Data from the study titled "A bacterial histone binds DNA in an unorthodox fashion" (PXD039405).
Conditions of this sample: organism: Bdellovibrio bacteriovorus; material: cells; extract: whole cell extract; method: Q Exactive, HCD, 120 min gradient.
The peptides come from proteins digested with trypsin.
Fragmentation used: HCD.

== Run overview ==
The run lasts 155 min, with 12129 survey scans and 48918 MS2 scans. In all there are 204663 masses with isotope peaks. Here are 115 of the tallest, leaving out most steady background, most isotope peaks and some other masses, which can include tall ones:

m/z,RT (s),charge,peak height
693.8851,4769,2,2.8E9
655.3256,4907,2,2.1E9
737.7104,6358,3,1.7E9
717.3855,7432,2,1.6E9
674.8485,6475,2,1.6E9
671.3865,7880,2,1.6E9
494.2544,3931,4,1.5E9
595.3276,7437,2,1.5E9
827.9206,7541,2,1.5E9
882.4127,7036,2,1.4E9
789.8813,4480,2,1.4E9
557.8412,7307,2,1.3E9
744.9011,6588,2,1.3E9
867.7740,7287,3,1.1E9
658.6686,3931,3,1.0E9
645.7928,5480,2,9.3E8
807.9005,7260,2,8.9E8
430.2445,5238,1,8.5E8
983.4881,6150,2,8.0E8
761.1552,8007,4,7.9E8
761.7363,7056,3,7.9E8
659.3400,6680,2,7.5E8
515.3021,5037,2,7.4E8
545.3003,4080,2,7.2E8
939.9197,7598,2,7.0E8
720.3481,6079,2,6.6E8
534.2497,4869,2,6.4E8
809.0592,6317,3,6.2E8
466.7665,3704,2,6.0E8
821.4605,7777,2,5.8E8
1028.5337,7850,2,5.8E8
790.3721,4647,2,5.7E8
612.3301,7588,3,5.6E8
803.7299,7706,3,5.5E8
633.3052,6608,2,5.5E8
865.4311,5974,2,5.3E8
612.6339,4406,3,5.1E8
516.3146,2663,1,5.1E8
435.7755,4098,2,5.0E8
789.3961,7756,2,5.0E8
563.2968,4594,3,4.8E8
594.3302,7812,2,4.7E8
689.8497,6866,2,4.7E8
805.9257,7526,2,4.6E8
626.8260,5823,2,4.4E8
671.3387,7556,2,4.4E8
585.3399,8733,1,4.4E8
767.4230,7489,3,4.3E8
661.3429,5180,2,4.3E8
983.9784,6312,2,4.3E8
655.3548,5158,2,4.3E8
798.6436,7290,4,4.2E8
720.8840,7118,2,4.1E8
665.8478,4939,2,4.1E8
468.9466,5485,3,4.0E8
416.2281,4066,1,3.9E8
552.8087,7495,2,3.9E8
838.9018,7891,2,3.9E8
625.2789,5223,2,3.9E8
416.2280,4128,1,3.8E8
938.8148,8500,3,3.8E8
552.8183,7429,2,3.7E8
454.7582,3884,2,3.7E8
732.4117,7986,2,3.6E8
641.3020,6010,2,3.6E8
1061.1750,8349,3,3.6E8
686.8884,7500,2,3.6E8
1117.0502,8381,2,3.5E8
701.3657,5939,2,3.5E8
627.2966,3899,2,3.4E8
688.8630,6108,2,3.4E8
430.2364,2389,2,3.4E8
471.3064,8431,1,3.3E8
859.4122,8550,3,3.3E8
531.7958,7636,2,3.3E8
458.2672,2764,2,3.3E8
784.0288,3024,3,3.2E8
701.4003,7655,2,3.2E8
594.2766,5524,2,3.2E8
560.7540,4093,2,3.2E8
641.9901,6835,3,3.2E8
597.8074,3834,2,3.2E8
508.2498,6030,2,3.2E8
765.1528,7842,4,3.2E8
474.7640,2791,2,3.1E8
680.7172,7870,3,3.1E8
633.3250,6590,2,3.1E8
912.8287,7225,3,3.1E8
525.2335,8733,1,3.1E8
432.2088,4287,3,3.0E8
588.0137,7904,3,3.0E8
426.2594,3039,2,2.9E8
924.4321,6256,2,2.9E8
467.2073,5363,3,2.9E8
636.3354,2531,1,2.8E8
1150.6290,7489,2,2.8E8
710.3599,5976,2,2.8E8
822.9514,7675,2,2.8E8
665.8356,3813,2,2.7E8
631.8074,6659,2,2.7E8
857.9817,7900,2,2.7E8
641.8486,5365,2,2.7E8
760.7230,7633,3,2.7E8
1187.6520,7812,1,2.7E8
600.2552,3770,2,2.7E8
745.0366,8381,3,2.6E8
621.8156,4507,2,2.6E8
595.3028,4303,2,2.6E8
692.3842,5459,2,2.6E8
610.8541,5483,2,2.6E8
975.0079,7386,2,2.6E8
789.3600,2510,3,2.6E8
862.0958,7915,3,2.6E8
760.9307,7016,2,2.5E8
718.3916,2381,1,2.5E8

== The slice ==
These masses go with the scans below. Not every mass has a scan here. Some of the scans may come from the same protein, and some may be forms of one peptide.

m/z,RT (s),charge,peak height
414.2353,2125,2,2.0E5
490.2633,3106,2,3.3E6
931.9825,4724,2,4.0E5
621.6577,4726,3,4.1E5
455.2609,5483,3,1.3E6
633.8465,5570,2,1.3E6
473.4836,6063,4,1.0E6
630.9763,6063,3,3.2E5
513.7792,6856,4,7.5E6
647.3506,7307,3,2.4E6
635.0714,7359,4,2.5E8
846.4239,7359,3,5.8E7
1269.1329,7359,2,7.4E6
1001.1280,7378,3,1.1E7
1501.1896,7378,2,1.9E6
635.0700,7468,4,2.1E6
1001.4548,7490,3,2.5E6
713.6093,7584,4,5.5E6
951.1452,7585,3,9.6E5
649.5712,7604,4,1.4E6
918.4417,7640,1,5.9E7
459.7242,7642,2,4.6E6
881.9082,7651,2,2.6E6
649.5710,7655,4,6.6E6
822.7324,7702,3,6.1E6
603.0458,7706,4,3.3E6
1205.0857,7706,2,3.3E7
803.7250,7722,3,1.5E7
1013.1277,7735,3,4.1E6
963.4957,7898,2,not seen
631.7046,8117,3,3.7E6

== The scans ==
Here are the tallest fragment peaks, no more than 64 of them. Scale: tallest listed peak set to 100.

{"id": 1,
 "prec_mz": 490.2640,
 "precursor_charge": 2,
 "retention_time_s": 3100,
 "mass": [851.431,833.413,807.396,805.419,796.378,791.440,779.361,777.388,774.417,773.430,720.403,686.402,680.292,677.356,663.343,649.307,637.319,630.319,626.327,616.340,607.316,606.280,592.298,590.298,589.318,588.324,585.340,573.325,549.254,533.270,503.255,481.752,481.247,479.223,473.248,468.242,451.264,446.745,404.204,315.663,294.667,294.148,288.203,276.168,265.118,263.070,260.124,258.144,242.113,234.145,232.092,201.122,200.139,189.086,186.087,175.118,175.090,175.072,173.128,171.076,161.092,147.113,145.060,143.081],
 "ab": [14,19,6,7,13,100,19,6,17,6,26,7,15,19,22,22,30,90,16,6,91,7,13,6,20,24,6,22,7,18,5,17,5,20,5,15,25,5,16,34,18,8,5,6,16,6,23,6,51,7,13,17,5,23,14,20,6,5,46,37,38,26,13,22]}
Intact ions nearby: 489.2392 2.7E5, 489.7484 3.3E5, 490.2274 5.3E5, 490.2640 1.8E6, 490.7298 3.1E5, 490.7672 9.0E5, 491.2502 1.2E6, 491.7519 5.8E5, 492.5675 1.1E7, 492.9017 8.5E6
Interpreted peaks: -
Proposed peptide: unidentified

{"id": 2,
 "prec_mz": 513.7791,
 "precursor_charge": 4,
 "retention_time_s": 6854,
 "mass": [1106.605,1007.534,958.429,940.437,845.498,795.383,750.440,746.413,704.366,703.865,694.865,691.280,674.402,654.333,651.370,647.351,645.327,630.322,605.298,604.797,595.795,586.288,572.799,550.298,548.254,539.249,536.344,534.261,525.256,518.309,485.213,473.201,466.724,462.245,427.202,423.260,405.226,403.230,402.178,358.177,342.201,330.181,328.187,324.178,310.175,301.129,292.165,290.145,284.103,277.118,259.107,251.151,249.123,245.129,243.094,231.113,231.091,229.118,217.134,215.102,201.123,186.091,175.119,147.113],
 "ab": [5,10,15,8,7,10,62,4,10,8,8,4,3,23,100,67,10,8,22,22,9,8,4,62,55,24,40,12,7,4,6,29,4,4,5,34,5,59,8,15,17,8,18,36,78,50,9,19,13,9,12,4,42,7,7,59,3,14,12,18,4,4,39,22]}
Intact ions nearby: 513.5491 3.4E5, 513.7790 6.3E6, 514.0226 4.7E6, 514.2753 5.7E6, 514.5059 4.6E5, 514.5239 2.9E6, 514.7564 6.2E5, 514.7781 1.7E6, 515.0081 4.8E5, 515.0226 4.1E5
Interpreted peaks: -
Proposed peptide: none found

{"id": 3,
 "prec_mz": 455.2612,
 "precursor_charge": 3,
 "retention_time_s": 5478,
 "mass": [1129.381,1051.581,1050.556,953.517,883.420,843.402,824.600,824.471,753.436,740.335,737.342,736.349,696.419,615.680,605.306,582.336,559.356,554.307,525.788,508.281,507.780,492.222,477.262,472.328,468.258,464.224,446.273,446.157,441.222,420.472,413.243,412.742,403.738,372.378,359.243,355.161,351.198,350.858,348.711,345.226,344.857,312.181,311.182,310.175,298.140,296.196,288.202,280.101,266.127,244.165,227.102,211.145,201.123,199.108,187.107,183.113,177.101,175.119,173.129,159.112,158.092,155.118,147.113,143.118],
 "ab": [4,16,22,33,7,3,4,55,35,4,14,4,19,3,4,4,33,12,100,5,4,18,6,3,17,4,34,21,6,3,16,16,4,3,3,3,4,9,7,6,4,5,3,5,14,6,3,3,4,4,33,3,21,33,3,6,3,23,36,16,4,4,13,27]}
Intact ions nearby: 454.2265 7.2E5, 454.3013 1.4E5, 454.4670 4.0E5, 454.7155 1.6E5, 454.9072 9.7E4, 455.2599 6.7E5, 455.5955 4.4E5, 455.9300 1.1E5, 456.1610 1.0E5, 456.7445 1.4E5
Interpreted peaks:
525.788  y10++
824.471  y8
173.129  a2
753.436  y7
446.273  y4
559.356  y5
227.102  internal-PE
199.108  internal-PE-CO
953.517  y9
175.119  y1
201.123  b2
696.419  y6
492.222  internal-PEAGH
468.258  y9-H2O++
413.243  y8++ isotope
412.742  y8++
298.140  internal-PEA
350.858  y10+++
348.711  y6++
477.262  y9++
183.113  b2-H2O
345.226  y3
296.196  b3-H2O
266.127  internal-AGH
605.306  internal-PEAGHL
582.336  y11++
403.738  y8-H2O++
158.092  y1-NH3
211.145  internal-LP
355.161  internal-PEAG
288.202  y2
Proposed peptide: LSLPEAGHLTGLR
Certainty: near certain, 99%

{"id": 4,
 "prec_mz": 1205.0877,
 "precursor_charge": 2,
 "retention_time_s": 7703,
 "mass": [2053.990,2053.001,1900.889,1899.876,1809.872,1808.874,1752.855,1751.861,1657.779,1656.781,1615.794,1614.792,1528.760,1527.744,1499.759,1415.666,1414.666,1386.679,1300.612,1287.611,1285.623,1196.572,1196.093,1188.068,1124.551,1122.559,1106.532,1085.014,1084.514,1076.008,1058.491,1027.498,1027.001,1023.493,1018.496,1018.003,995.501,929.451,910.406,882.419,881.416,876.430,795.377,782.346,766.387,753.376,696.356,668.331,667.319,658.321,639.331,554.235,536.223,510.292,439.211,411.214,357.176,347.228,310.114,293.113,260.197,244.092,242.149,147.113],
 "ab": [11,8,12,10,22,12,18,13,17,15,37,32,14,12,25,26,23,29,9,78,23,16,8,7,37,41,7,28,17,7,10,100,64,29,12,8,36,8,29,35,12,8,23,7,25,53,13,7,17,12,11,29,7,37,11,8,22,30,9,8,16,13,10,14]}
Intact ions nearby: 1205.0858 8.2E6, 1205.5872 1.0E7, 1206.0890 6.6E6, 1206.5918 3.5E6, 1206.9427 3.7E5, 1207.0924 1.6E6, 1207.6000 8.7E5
Interpreted peaks:
1027.498  y18++ isotope
1287.611  y11
1027.001  y18++
753.376  y7
1122.559  b10
510.292  y4
1124.551  y10
1615.794  y14 isotope
995.501  y9
882.419  y8
1614.792  y14
347.228  y3
910.406  b8
1023.493  b9
554.235  internal-PFGHD
1386.679  y12
1085.014  y19++ isotope
1415.666  b12 isotope
1499.759  y13
1285.623  b11
1414.666  b12
795.377  b7
1809.872  y16 isotope
357.176  b3
1752.855  y15 isotope
667.319  internal-PFGHDL
1657.779  b14 isotope
1084.514  y19++
1196.572  precursor-NH3++
260.197  y2
1656.781  b14
1528.760  b13 isotope
147.113  y1
696.356  y6
1751.861  y15
244.092  internal-QD
1900.889  b17 isotope
1527.744  b13
1808.874  y16
1018.496  y18-NH3++
658.321  b6
639.331  y5
2053.990  y18 isotope
439.211  internal-PFGH
242.149  b2
1899.876  b17
310.114  internal-GHD
2053.001  y18
293.113  internal-YE
1018.003  y18-H2O++
876.430  y15++
1196.093  precursor-H2O++
1106.532  y10-H2O
1076.008  y19-NH3++
Proposed peptide: LQDPFGHDLVYELEGGEYSLK
Certainty: near certain, 99%

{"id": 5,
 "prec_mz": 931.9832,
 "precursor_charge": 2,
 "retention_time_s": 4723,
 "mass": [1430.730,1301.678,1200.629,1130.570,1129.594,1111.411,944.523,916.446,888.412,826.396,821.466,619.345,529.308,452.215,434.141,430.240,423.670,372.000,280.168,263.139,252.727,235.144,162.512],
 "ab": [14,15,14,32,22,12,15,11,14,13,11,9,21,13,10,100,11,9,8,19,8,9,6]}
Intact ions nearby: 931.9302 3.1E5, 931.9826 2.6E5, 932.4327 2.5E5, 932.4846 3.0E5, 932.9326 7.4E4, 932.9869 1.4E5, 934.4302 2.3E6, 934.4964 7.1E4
Interpreted peaks:
430.240  y4
1129.594  y12
529.308  y5
263.139  b2
1301.678  y14
944.523  y10
1430.730  y15
1200.629  y13
235.144  a2
Proposed peptide: VYVAETAGQGASTVVPSRA
Certainty: very likely, 90%

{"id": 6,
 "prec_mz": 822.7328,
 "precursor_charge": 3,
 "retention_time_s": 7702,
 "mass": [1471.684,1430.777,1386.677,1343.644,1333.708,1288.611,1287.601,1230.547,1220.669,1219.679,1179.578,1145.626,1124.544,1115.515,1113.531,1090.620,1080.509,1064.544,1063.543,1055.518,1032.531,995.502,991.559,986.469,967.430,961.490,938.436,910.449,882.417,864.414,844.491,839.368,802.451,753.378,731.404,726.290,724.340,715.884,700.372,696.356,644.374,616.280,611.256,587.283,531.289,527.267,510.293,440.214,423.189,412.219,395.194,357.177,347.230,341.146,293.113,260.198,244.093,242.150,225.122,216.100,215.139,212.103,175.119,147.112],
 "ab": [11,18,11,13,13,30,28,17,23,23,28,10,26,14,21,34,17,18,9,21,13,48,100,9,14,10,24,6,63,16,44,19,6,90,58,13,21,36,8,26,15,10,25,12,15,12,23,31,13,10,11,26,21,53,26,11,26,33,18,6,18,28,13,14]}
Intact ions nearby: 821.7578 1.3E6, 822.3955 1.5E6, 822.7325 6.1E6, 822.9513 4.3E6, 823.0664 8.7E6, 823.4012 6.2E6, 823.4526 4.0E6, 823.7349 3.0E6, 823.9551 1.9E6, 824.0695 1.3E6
Against scan 4, the neutral mass is about 57.02 Da heavier. Recurring here: scan 4's y4, y6, y7, y8, y9, y10, y11 and y12. Shifted by that mass, divided by the ion's charge: that scan's b8 to 967.430, b9 to 1080.509, b10 to 1179.578, b12 to 1471.684, y18++ to 1055.518.
Interpreted peaks:
753.378  y7
882.417  y8
341.146  internal-QDP
995.502  y9
242.150  b2
1288.611  y11 isotope
1287.601  y11
1179.578  b10
357.177  b3
244.093  internal-EGG
1124.544  y10
696.356  y6
611.256  internal-PFGH(cam)D
510.293  y4
1055.518  y18++
347.230  y3
724.340  internal-PFGH(cam)DL
225.122  b2-NH3
1080.509  b9
864.414  y8-H2O
967.430  b8
147.112  y1
1471.684  b12
260.198  y2
1386.677  y12
Proposed peptide: LQDPFGH(cam)DLVYELEGGEYSLK
Certainty: toss-up, 60%
Runners-up: LQDPFGHD(cam)LVYELEGGEYSLK - long shot, 10%
These differ only in where the modification sits.

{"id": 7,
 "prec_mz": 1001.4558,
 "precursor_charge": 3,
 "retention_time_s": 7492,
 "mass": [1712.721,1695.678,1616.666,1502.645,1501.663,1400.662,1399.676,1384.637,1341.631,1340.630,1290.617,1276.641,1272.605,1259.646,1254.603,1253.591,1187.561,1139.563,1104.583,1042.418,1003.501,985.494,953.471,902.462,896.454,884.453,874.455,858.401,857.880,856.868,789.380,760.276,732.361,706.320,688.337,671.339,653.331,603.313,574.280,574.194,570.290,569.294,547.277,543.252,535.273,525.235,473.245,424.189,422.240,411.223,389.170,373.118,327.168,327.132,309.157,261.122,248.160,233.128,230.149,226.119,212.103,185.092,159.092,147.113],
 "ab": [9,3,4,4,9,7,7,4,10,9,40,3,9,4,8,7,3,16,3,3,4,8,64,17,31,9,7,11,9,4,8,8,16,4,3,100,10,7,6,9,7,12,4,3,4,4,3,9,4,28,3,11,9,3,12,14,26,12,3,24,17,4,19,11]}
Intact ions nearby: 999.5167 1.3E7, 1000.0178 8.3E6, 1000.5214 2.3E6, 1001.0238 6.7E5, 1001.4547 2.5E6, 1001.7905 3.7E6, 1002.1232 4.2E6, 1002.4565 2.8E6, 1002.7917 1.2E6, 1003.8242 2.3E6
Interpreted peaks:
671.339  y5
953.471  y8
1290.617  b12
896.454  y7
411.223  y3
248.160  y2
226.119  internal-PQ
159.092  immonium W
902.462  b8
1139.563  y9
732.361  b6
261.122  b2
569.294  internal-PQTLE
233.128  a2
147.113  y1
373.118  internal-PN(deam)C(cam)
1341.631  y11 isotope
653.331  y5-H2O
1712.721  y14
1340.630  y11
884.453  b8-H2O
574.194  internal-PN(deam)C(cam)SN
327.168  y5-H2O++
1272.605  b12-H2O
424.189  internal-PYY
985.494  b9-H2O
789.380  b7
1254.603  y10 isotope
760.276  internal-PN(deam)C(cam)SNW
603.313  b5
1253.591  y10
574.280  y4
525.235  internal-PYYT
856.868  y14++
1003.501  b9
327.132  internal-YY
230.149  y2-H2O
Proposed peptide: YPQTLEGLTTADPN(deam)C(cam)SNWGPQPYYTK
Certainty: very likely, 90%

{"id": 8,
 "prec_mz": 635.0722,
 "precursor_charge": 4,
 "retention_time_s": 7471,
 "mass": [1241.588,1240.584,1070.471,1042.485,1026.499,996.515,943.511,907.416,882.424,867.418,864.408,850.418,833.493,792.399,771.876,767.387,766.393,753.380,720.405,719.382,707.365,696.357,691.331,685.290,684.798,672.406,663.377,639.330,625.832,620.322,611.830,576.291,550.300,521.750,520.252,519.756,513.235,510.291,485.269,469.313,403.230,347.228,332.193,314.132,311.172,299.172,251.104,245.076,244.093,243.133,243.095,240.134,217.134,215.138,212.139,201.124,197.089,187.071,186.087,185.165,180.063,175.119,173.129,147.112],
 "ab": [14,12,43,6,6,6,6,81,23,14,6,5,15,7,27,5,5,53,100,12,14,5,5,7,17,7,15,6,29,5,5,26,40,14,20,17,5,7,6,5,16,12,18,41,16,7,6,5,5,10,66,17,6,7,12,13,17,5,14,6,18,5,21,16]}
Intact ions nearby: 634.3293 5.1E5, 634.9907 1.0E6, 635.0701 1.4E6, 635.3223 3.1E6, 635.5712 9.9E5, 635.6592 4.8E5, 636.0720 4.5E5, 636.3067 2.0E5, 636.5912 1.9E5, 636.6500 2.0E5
Compared with scan 4, this peptide measures about 128.10 Da heavier. The peaks in common include that scan's y1, y3, y4, y5, y6, y7 and y8. Shifted by that mass: scan 4's b3 to 485.269 (b4 here).
Interpreted peaks:
753.380  y7
625.832  b11++
771.876  b13++
576.291  b10++
882.424  y8
519.756  b9++
147.112  y1
867.418  y15-H2O++
707.365  b12++
347.228  y3
510.291  y4
864.408  y8-H2O
639.330  y5
485.269  b4
696.357  y6
244.093  internal-EGG
Proposed peptide: KLQDPFGHDLVYELEGGEYSLK
Certainty: near certain, 99%

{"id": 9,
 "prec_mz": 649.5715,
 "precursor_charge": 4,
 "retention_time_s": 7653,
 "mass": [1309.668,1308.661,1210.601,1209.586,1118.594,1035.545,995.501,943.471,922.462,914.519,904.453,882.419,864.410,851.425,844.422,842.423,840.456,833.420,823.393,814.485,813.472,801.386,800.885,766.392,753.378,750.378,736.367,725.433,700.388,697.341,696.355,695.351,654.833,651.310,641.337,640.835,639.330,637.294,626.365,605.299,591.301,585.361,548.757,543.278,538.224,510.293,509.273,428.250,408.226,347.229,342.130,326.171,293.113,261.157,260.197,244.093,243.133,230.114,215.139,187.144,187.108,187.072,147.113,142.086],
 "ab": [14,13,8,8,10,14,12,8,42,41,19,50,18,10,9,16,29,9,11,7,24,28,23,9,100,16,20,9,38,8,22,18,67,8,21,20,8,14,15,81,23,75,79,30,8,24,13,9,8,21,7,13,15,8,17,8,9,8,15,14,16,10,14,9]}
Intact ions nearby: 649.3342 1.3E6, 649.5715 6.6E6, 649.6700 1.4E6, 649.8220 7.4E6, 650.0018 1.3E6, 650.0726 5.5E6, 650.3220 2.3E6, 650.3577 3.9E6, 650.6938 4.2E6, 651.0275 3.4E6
Relative to scan 8, this peptide measures about 58.00 Da heavier. Shared peaks include that scan's y1, y3, y4, y5, y6, y7 and y8. Shifted by that mass, divided by the ion's charge: that scan's b4 to 543.278, b9++ to 548.757, b10++ to 605.299, b11++ to 654.833, b12++ to 736.367.
Interpreted peaks:
753.378  y7
605.299  b10++
548.757  b9++
654.833  b11++
882.419  y8
543.278  b4
801.386  b13++ isotope
510.293  y4
800.885  b13++
696.355  y6
347.229  y3
736.367  b12++
864.410  y8-H2O
260.197  y2
750.378  y13++
215.139  internal-EL-CO
293.113  internal-YE
1309.668  b11 isotope
147.113  y1
1308.661  b11
995.501  y9
187.072  internal-EG
243.133  internal-EL
844.422  b7
428.250  b3
142.086  b2-NH3++
639.330  y5
1209.586  b10
244.093  internal-QD
Proposed peptide: K(cm)LQDPFGHDLVYELEGGEYSLK
Certainty: likely, 75%

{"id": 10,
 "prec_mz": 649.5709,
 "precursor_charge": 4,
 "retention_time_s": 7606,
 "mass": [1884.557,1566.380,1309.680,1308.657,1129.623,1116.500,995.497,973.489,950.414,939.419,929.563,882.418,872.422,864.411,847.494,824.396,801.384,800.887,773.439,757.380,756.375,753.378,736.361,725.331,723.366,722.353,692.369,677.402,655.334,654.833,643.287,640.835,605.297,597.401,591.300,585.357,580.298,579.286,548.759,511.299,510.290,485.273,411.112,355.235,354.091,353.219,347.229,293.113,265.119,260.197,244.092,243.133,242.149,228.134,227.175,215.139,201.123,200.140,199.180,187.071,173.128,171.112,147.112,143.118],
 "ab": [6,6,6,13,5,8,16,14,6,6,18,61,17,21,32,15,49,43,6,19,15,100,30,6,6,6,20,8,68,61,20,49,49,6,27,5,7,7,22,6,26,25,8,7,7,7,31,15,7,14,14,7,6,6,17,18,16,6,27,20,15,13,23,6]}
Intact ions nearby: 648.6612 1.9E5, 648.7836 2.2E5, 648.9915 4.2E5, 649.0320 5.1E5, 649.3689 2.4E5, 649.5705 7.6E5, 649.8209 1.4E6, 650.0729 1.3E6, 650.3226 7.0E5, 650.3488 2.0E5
Interpreted peaks: -
Proposed peptide: none found

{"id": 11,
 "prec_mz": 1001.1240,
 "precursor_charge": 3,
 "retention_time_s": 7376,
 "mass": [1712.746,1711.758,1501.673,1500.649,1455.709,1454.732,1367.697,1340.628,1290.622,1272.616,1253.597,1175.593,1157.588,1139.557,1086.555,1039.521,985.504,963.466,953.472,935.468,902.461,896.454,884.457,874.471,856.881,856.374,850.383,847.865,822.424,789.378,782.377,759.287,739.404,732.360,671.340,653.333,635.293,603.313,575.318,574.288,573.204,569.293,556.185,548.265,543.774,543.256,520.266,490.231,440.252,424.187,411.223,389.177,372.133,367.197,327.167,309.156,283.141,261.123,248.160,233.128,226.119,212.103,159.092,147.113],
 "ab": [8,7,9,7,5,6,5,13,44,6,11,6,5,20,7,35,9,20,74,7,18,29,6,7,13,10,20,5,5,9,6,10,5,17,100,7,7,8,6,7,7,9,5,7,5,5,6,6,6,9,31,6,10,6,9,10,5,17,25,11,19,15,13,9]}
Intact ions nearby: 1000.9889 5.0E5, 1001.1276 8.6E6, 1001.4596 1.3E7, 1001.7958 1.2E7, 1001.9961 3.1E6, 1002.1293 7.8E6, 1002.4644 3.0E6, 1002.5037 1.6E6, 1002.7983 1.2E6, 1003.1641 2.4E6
Compared with scan 7, this peptide measures about 1.00 Da lighter. Shared peaks include that scan's y3, y4, y5, y7, y8, y9, y10 and y11. Shifted by that mass, divided by the ion's charge: scan 7's y14 to 1711.758, y14++ to 856.374.
Interpreted peaks:
671.340  y5
953.472  y8
1290.622  b12
411.223  y3
896.454  y7
248.160  y2
1139.557  y9
226.119  internal-PQ
902.461  b8
261.123  b2
732.360  b6
212.103  internal-PN
856.881  y14++ isotope
1340.628  y11
159.092  immonium W
233.128  a2
1253.597  y10
372.133  internal-PNC(cam)
759.287  internal-PNC(cam)SNW
856.374  y14++
985.504  b9-H2O
327.167  y5-H2O++
789.378  b7
147.113  y1
424.187  internal-PYY
569.293  internal-PQTLE
603.313  b5
1500.649  y12
1086.555  b10-H2O
935.468  y8-H2O
874.471  a8
1711.758  y14
574.288  y4
573.204  internal-PNC(cam)SN
653.333  y5-H2O
1272.616  b12-H2O
1175.593  b11
490.231  b4
884.457  b8-H2O
782.377  y6-NH3
440.252  internal-PQTL
575.318  a5
847.865  y14-NH3++
283.141  internal-GPQ
1157.588  b11-H2O
Proposed peptide: YPQTLEGLTTADPNC(cam)SNWGPQPYYTK
Certainty: near certain, 99%

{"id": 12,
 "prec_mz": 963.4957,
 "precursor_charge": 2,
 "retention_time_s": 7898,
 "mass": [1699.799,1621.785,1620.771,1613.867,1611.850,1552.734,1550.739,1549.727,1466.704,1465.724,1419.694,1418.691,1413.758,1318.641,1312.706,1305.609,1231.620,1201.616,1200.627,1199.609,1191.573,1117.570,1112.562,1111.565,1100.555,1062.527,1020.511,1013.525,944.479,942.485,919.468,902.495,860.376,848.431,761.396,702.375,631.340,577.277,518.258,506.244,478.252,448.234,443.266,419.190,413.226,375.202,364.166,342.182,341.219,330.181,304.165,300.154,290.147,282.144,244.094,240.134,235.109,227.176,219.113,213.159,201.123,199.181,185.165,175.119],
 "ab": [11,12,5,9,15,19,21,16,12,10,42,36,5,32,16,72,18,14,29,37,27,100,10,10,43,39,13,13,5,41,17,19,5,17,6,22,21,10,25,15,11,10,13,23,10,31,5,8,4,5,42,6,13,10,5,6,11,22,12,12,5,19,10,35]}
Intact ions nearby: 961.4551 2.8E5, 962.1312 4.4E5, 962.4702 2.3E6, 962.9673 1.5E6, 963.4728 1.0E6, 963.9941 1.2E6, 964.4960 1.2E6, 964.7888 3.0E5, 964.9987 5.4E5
Interpreted peaks:
1117.570  y11
175.119  y1
1318.641  y13
227.176  b2
199.181  a2
1552.734  y15
1231.620  y12
919.468  y9
848.431  y8
1020.511  y10
443.266  b4-H2O
1699.799  y16
1465.724  y14
448.234  y4
577.277  y5
761.396  y7
Proposed peptide: IIFSFSNPTASAIEAMAR
Certainty: near certain, 99%

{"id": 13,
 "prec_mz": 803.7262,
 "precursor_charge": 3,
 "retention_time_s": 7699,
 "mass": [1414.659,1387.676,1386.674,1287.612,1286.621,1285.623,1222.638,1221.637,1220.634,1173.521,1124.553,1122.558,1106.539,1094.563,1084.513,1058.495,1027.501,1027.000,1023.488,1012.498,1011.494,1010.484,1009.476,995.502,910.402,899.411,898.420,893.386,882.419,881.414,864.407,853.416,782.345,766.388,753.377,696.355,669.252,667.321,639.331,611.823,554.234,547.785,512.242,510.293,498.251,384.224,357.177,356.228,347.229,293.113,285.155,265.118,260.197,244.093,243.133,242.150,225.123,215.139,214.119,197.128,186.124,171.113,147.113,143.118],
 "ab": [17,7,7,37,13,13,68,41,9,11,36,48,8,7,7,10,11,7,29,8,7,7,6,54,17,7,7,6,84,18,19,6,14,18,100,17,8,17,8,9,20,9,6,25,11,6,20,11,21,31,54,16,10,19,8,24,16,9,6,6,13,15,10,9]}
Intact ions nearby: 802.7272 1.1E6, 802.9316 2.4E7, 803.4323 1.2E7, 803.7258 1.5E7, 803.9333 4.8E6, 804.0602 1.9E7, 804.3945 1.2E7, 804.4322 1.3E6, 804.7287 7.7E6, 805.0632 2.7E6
Same neutral mass as scan 4, at another charge and at about the same time. Shared peaks include scan 4's y7, y8, y9, y10, y11, y12, y18++ and y19++.
Interpreted peaks:
753.377  y7
882.419  y8
995.502  y9
1122.558  b10
1287.612  y11
1124.553  y10
293.113  internal-YE
1023.488  b9
510.293  y4
242.150  b2
347.229  y3
554.234  internal-PFGHD
357.177  b3
244.093  internal-QD
864.407  y8-H2O
1414.659  b12
910.402  b8
696.355  y6
667.321  internal-PFGHDL
225.123  b2-NH3
265.118  internal-YE-CO
1286.621  b11 isotope
1285.623  b11
498.251  y9++
1027.501  y18++ isotope
260.197  y2
147.113  y1
215.139  internal-EL-CO
1106.539  y10-H2O
639.331  y5
243.133  internal-EL
1094.563  a10
1387.676  y12 isotope
1027.000  y18++
1386.674  y12
1084.513  y19++
893.386  b8-NH3
512.242  b9++
Proposed peptide: LQDPFGHDLVYELEGGEYSLK
Certainty: near certain, 99%

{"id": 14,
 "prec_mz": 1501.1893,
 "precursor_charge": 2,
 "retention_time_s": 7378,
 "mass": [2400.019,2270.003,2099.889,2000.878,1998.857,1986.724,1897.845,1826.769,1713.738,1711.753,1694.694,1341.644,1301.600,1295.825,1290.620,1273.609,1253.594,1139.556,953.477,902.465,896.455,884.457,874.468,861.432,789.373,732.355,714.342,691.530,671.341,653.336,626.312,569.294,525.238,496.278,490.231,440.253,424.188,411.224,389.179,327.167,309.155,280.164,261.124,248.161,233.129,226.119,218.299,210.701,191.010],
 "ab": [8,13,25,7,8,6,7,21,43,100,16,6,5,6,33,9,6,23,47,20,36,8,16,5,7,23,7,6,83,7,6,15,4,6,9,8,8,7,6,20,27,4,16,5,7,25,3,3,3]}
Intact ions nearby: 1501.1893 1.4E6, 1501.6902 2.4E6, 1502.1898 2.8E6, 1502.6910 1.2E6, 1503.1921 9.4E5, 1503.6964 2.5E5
Same neutral mass as scan 11, at another charge and at about the same time. The peaks in common include that scan's y2, y3, y5, y7, y8, y9, y10 and y14.
Interpreted peaks:
1711.753  y14
671.341  y5
953.477  y8
896.455  y7
1290.620  b12
309.155  internal-PQT-H2O
2099.889  y18
226.119  internal-PQ
732.355  b6
1139.556  y9
1826.769  y15
902.465  b8
327.167  internal-PQT
261.124  b2
1694.694  y14-NH3
874.468  a8
569.294  internal-PQTLE
2270.003  y20
490.231  b4
1273.609  b12-NH3
424.188  internal-PYY
884.457  b8-H2O
1998.857  y17
440.253  internal-PQTL
789.373  b7
411.224  y3
714.342  b6-H2O
653.336  y5-H2O
233.129  a2
1897.845  y16
389.179  b3
626.312  internal-PQTLEG
1253.594  y10
248.161  y2
525.238  internal-PYYT
Proposed peptide: YPQTLEGLTTADPNC(cam)SNWGPQPYYTK
Certainty: near certain, 99%

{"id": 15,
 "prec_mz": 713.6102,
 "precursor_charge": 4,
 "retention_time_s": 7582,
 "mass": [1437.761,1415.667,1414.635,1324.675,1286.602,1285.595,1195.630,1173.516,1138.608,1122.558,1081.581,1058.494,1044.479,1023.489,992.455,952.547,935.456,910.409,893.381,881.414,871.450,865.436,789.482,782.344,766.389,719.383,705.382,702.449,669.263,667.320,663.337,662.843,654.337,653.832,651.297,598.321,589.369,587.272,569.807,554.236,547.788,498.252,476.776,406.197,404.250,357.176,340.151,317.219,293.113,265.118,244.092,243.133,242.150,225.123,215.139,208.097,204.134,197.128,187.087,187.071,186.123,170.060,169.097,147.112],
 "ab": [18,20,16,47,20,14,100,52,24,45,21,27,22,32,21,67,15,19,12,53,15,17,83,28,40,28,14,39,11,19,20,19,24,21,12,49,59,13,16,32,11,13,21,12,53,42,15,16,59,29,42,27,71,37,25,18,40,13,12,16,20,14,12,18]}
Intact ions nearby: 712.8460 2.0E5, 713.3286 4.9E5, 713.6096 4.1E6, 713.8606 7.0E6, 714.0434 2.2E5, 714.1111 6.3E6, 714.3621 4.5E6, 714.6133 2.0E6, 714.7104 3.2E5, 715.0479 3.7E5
Against scan 4, the neutral mass is about 442.25 Da heavier. Shared peaks include scan 4's b2, b3, b8, b9, b10 and y1. Shifted by that mass: that scan's y2 to 702.449 (y6 here), y3 to 789.482 (y7 here), y4 to 952.547 (y8 here), y5 to 1081.581 (y9 here), y6 to 1138.608 (y10 here).
Interpreted peaks:
1195.630  y11
789.482  y7
242.150  b2
952.547  y8
293.113  internal-YE
589.369  y5
404.250  y4
598.321  y11++
1324.675  y12
1122.558  b10
357.176  b3
244.092  internal-QD
204.134  y2
702.449  y6
225.123  b2-NH3
1023.489  b9
554.236  internal-PFGHD
265.118  internal-YE-CO
719.383  y13++
243.133  internal-EL
215.139  internal-EL-CO
654.337  y12-H2O++ isotope
1138.608  y10
476.776  y8++
1081.581  y9
653.832  y12-H2O++
186.123  y2-H2O
667.320  internal-PFGHDL
910.409  b8
662.843  y12++
1437.761  y13
147.112  y1
865.436  y15++
569.807  y10++
317.219  y3
187.071  internal-EG
340.151  b3-NH3
197.128  y5+++
893.381  b8-NH3
406.197  internal-YEL
Proposed peptide: LQDPFGHDLVYELEGGEYSLK(cam)SLGK
Certainty: very likely, 90%

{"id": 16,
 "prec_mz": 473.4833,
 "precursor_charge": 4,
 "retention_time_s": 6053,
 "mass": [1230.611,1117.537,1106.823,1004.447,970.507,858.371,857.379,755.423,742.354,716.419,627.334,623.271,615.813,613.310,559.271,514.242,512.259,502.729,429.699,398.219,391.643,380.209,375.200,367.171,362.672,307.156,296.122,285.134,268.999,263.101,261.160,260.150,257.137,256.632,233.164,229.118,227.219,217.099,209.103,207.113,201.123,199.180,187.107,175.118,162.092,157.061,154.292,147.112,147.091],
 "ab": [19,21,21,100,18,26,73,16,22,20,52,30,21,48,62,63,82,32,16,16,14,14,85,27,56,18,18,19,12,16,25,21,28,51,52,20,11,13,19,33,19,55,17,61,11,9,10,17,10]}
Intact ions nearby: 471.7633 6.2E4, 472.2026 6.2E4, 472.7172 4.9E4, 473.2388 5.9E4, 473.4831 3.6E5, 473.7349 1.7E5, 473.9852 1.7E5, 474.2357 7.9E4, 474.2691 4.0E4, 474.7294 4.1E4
Interpreted peaks:
1004.447  y8
375.200  y3
512.259  y4
857.379  y7
514.242  b5
559.271  y9++
175.118  y1
362.672  y6-H2O++
233.164  internal-FL-CO
256.632  y4++
613.310  y5
207.113  a2
502.729  y8++
367.171  internal-SAAH
261.160  internal-FL
742.354  y6
615.813  y10++
1117.537  y9
285.134  internal-HF
1230.611  y10
209.103  internal-AH
307.156  y5++
398.219  internal-HFL
217.099  b2-H2O
Proposed peptide: FSAAHFLIFDETHAER
Certainty: near certain, 99%

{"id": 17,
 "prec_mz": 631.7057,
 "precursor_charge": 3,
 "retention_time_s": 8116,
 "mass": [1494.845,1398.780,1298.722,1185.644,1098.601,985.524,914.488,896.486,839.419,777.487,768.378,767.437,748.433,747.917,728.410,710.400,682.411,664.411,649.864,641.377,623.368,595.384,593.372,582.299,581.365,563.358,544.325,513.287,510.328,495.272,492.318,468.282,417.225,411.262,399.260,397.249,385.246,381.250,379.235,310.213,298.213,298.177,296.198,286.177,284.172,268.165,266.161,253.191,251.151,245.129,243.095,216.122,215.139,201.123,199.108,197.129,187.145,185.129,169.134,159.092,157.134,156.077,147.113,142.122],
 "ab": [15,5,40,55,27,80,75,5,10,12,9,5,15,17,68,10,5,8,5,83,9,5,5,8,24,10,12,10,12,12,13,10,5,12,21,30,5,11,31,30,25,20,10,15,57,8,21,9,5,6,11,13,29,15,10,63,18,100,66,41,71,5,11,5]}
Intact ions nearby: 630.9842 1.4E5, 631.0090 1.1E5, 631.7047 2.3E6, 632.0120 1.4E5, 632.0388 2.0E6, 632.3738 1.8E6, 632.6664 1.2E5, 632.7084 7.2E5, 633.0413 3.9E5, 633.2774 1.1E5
Interpreted peaks:
185.129  b2
641.377  y5
985.524  y8
914.488  y7
157.134  a2
728.410  y6
169.134  internal-PV-CO
197.129  internal-PV
284.172  y2
1185.644  y10
159.092  immonium W
1298.722  y11
310.213  internal-PVL
215.139  internal-LT
1098.601  y9
298.213  b3
581.365  internal-PVLSLA
399.260  b4
266.161  y2-H2O
298.177  internal-TPV
187.145  internal-LT-CO
1494.845  y13
286.177  internal-ALT
201.123  internal-LS
495.272  internal-PFLH
510.328  internal-PVLSL
777.487  b8-H2O
544.325  y4
411.262  internal-LTPV
381.250  b4-H2O
147.113  y1
710.400  y6-H2O
199.108  internal-TP
268.165  internal-ALT-H2O
245.129  internal-PF
595.384  b6
385.246  internal-LSLA
649.864  y11++
896.486  y7-H2O
251.151  internal-LH
Proposed peptide: LALTPVLSLAWSPFLHK
Certainty: near certain, 99%

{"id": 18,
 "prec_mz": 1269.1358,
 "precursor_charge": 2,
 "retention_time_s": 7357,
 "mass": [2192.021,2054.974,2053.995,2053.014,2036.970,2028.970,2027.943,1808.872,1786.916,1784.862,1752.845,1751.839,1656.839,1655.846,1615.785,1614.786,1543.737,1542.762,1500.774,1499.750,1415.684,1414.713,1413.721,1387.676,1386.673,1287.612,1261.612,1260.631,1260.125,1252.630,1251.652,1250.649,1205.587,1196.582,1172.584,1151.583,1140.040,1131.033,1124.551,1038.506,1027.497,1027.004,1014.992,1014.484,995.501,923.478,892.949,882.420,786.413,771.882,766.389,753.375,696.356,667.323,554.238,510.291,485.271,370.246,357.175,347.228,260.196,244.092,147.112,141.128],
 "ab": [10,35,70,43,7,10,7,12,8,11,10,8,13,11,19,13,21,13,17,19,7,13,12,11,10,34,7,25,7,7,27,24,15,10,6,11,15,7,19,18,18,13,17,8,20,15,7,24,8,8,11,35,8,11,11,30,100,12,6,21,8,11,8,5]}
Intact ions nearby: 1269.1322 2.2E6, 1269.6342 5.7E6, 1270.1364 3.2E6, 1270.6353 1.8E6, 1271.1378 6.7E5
The same neutral mass as scan 8, in a different charge state, but 2 min earlier. Recurring here: scan 8's b4, b13++, y1, y3, y4, y6, y7 and y8.
Interpreted peaks:
485.271  b4
2053.014  y18
753.375  y7
1287.612  y11
510.291  y4
1251.652  b11 isotope
1260.631  precursor-NH3++
1250.649  b11
882.420  y8
347.228  y3
995.501  y9
1499.750  y13
1124.551  y10
1615.785  y14 isotope
1038.506  b9
1027.497  y18++ isotope
1014.992  b18++ isotope
1140.040  y20-NH3++
923.478  b8
1656.839  b14 isotope
1414.713  b12 isotope
1614.786  y14
1027.004  y18++
1542.762  b13
370.246  b3
1413.721  b12
1808.872  y16
554.238  internal-PFGHD
1655.846  b14
1387.676  y12 isotope
244.092  internal-QD
1151.583  b10
1784.862  b15
667.323  internal-PFGHDL
1386.673  y12
1752.845  y15 isotope
1196.582  y21-NH3++
1014.484  b18++
147.112  y1
786.413  b7
771.882  b13++
696.356  y6
260.196  y2
1751.839  y15
1131.033  b20-NH3++
1260.125  precursor-H2O++
892.949  b15++
2027.943  b18
357.175  internal-LQD
Proposed peptide: KLQDPFGHDLVYELEGGEYSLK
Certainty: near certain, 99%

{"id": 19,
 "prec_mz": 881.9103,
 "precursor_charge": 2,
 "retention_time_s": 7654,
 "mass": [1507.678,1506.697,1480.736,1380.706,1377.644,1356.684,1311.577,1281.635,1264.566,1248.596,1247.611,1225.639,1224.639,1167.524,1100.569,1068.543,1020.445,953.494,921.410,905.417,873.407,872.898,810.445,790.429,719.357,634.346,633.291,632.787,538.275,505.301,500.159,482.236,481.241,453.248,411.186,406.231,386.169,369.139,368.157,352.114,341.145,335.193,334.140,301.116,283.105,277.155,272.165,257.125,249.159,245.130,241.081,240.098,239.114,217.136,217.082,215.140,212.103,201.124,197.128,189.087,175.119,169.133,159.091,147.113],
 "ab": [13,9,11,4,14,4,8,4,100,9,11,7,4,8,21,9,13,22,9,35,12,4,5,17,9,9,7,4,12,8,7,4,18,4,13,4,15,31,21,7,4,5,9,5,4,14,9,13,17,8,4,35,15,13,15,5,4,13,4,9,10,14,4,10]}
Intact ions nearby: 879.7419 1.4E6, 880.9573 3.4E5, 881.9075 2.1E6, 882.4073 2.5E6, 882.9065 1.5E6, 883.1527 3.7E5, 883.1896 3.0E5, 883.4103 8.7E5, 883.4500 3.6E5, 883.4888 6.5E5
Interpreted peaks:
1264.566  y10
905.417  y7
240.098  b2-NH3
369.139  b3-NH3
368.157  b3-H2O
481.241  b4-H2O
239.114  b2-H2O
386.169  b3
1377.644  y11
217.136  internal-PF-CO
257.125  b2
1020.445  y8
175.119  y1
719.357  y5
1506.697  y12
334.140  internal-GEF
1167.524  y9
245.130  internal-PF
872.898  precursor-H2O++
632.787  y10++
Proposed peptide: QQELPFDGEFFYSR
Certainty: near certain, 99%

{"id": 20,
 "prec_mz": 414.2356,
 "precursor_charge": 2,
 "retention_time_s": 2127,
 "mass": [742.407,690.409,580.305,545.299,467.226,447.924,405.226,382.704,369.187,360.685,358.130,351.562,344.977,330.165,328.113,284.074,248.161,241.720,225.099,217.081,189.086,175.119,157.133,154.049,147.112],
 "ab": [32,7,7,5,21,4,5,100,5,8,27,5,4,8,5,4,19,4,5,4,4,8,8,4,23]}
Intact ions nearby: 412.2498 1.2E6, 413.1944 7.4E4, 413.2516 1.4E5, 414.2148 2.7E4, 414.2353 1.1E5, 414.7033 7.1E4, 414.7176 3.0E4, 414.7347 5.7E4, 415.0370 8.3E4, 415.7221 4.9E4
Interpreted peaks:
147.112  y1
467.226  b4
248.161  y2
330.165  internal-SEL
580.305  b5
690.409  y6
405.226  precursor-H2O++
225.099  b2
Proposed peptide: HSELITK
Certainty: near certain, 99%

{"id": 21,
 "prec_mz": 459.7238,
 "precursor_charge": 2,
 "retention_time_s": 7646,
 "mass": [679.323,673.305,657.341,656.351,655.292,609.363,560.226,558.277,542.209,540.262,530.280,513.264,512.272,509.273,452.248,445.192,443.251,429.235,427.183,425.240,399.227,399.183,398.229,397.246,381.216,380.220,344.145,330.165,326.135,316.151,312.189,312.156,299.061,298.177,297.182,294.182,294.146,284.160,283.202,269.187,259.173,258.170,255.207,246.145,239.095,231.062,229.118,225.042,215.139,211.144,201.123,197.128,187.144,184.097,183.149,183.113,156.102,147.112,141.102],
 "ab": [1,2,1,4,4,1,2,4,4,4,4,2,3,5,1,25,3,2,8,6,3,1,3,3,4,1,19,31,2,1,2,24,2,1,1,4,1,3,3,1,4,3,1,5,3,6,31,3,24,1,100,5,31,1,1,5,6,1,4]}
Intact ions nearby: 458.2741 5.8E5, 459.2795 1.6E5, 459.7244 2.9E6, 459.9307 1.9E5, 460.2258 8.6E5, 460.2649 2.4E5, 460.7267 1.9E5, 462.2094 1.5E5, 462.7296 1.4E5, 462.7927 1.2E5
Interpreted peaks:
201.123  a2
330.165  b3
229.118  b2
187.144  internal-IT-CO
445.192  internal-TLDD
312.156  b3-H2O
215.139  internal-IT
344.145  y3-NH3
231.062  internal-DD
425.240  b4-H2O
246.145  y2
197.128  internal-IT-H2O
530.280  a5
655.292  b6-H2O
558.277  b5
540.262  b5-H2O
443.251  b4
673.305  b6
Proposed peptide: DITLDDLN
Certainty: near certain, 98%
Probably mixed in: SPLTPIIFGASFK [z=3] - y1 147.112, y2 294.182, b3 298.177, y3 381.216, b4 399.227, y4 452.248, y5 509.273, b6 609.363

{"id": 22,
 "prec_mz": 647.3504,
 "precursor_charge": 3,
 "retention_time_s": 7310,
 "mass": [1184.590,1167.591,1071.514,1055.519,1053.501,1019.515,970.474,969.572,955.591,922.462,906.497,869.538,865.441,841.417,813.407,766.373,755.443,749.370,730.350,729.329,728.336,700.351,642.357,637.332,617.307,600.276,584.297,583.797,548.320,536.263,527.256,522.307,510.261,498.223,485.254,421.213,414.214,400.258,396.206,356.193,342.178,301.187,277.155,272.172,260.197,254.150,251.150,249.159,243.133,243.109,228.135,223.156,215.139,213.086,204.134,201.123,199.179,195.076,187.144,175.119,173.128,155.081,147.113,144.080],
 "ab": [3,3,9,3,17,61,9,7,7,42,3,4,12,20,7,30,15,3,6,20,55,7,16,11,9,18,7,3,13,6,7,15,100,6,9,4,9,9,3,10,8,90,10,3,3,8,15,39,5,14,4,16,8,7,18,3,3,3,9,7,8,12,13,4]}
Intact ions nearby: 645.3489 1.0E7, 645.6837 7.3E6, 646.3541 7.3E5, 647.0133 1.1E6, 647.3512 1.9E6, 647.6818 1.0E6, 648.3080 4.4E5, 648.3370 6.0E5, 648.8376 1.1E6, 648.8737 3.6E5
Interpreted peaks:
301.187  y3
728.336  b6
249.159  internal-IY-CO
841.417  b7
600.276  b5
204.134  y2
1053.501  b9-H2O
223.156  a2
642.357  y6
755.443  y7
251.150  b2
243.109  internal-NQ
147.113  y1
155.081  internal-PG
356.193  internal-LNQ
277.155  internal-IY
1071.514  b9
414.214  b3
187.144  internal-TL-CO
400.258  y4
970.474  b8
485.254  b4
254.150  internal-VPG
215.139  internal-TL
342.178  internal-NQV
527.256  b9-H2O++
584.297  b10-H2O++ isotope
969.572  y9
536.263  b9++
243.133  b4++
228.135  internal-LN
421.213  b7++
583.797  b10-H2O++
396.206  b3-H2O
1184.590  b10
Proposed peptide: HIYADQIETLLNQVPGK as its M+1 isotope
Certainty: near certain, 99%

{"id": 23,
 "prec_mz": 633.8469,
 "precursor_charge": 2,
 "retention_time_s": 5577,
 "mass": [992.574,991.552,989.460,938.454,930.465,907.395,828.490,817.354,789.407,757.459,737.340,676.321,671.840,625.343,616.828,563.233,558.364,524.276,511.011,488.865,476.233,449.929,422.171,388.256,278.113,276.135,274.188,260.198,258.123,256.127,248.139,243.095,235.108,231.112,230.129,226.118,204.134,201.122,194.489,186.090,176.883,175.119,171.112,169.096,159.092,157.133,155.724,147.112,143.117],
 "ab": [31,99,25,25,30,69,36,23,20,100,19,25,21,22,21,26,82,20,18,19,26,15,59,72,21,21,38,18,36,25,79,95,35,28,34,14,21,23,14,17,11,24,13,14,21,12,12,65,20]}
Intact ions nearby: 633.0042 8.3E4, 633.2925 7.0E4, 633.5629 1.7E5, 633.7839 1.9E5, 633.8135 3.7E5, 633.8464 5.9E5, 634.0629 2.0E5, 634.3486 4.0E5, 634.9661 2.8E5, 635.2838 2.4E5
Interpreted peaks:
757.459  y8
991.552  y10
558.364  y6
248.139  a2
388.256  y4
147.112  y1
422.171  b3-NH3
828.490  y9
258.123  b2-H2O
235.108  internal-YA
625.343  precursor-NH3++
276.135  b2
143.117  internal-GI-CO
260.198  y2
186.090  internal-QG
171.112  internal-GI
Proposed peptide: QFYAAQGIGALK
Certainty: near certain, 99%

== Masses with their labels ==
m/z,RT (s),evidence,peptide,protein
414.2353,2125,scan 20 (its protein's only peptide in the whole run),HSELITK,Putative collagenase (Q6MPD3) (rests on one peptide)
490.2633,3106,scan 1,unknown,-
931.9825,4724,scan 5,VYVAETAGQGASTVVPSRA,"6-carboxy-5,6,7,8-tetrahydropterin synthase (Q6MLZ0)"
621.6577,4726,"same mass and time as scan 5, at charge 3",VYVAETAGQGASTVVPSRA,"6-carboxy-5,6,7,8-tetrahydropterin synthase (Q6MLZ0)"
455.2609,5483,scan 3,LSLPEAGHLTGLR,Alpha/beta hydrolase (Q6MQR7)
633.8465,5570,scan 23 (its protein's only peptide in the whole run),QFYAAQGIGALK,Transcriptional regulator (Q6MMD0) (rests on one peptide)
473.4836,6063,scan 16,FSAAHFLIFDETHAER,"6-carboxy-5,6,7,8-tetrahydropterin synthase (Q6MLZ0)"
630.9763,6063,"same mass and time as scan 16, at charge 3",FSAAHFLIFDETHAER,"6-carboxy-5,6,7,8-tetrahydropterin synthase (Q6MLZ0)"
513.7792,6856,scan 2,unknown,-
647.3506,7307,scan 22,HIYADQIETLLNQVPGK as its M+1 isotope,Alpha/beta hydrolase (Q6MQR7)
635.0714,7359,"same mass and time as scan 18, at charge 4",KLQDPFGHDLVYELEGGEYSLK,Type II secretion system core protein G (Q6MMN5)
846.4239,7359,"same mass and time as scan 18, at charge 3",KLQDPFGHDLVYELEGGEYSLK,Type II secretion system core protein G (Q6MMN5)
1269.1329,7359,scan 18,KLQDPFGHDLVYELEGGEYSLK,Type II secretion system core protein G (Q6MMN5)
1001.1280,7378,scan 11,YPQTLEGLTTADPNC(cam)SNWGPQPYYTK,Type II secretion system core protein G (Q6MMN5)
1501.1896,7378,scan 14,YPQTLEGLTTADPNC(cam)SNWGPQPYYTK,Type II secretion system core protein G (Q6MMN5)
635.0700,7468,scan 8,KLQDPFGHDLVYELEGGEYSLK,Type II secretion system core protein G (Q6MMN5)
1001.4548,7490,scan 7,YPQTLEGLTTADPN(deam)C(cam)SNWGPQPYYTK,Type II secretion system core protein G (Q6MMN5)
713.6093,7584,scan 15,LQDPFGHDLVYELEGGEYSLK(cam)SLGK,Type II secretion system core protein G (Q6MMN5)
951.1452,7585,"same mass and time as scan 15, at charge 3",LQDPFGHDLVYELEGGEYSLK(cam)SLGK,Type II secretion system core protein G (Q6MMN5)
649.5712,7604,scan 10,unknown,-
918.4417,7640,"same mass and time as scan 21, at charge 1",DITLDDLN,Type II secretion system core protein G (Q6MMN5)
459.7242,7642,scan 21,DITLDDLN,Type II secretion system core protein G (Q6MMN5)
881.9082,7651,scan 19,QQELPFDGEFFYSR,Alpha/beta hydrolase (Q6MQR7)
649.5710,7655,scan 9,K(cm)LQDPFGHDLVYELEGGEYSLK (uncertain),"Type II secretion system core protein G (Q6MMN5), if the peptide is right"
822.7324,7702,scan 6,LQDPFGH(cam)DLVYELEGGEYSLK (uncertain),"Type II secretion system core protein G (Q6MMN5), if the peptide is right"
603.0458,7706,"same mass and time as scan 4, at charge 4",LQDPFGHDLVYELEGGEYSLK,Type II secretion system core protein G (Q6MMN5)
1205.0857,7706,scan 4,LQDPFGHDLVYELEGGEYSLK,Type II secretion system core protein G (Q6MMN5)
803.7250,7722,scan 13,LQDPFGHDLVYELEGGEYSLK,Type II secretion system core protein G (Q6MMN5)
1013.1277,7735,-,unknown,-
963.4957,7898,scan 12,IIFSFSNPTASAIEAMAR,Alpha/beta hydrolase (Q6MQR7)
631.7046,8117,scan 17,LALTPVLSLAWSPFLHK,Alpha/beta hydrolase (Q6MQR7)

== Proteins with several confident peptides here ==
- Scans 3, 12, 17, 19 and 22: 5 peptides of Alpha/beta hydrolase (Bd0393, Q6MQR7). These scans cover residues 5-18, 82-98, 100-117, 157-173 and 219-231 of its 253 residues.
- Scans 4, 7, 8, 11, 13, 14, 15, 18 and 21: 5 peptides of Type II secretion system core protein G (Bd1591, Q6MMN5). These scans cover residues 66-117 and 129-136 of its 136 residues. Scans 6 and 9 may belong here too.
- Scans 5 and 16: 2 peptides of 6-carboxy-5,6,7,8-tetrahydropterin synthase (Bd1864, Q6MLZ0). These scans cover residues 10-25 and 141-159 of its 159 residues.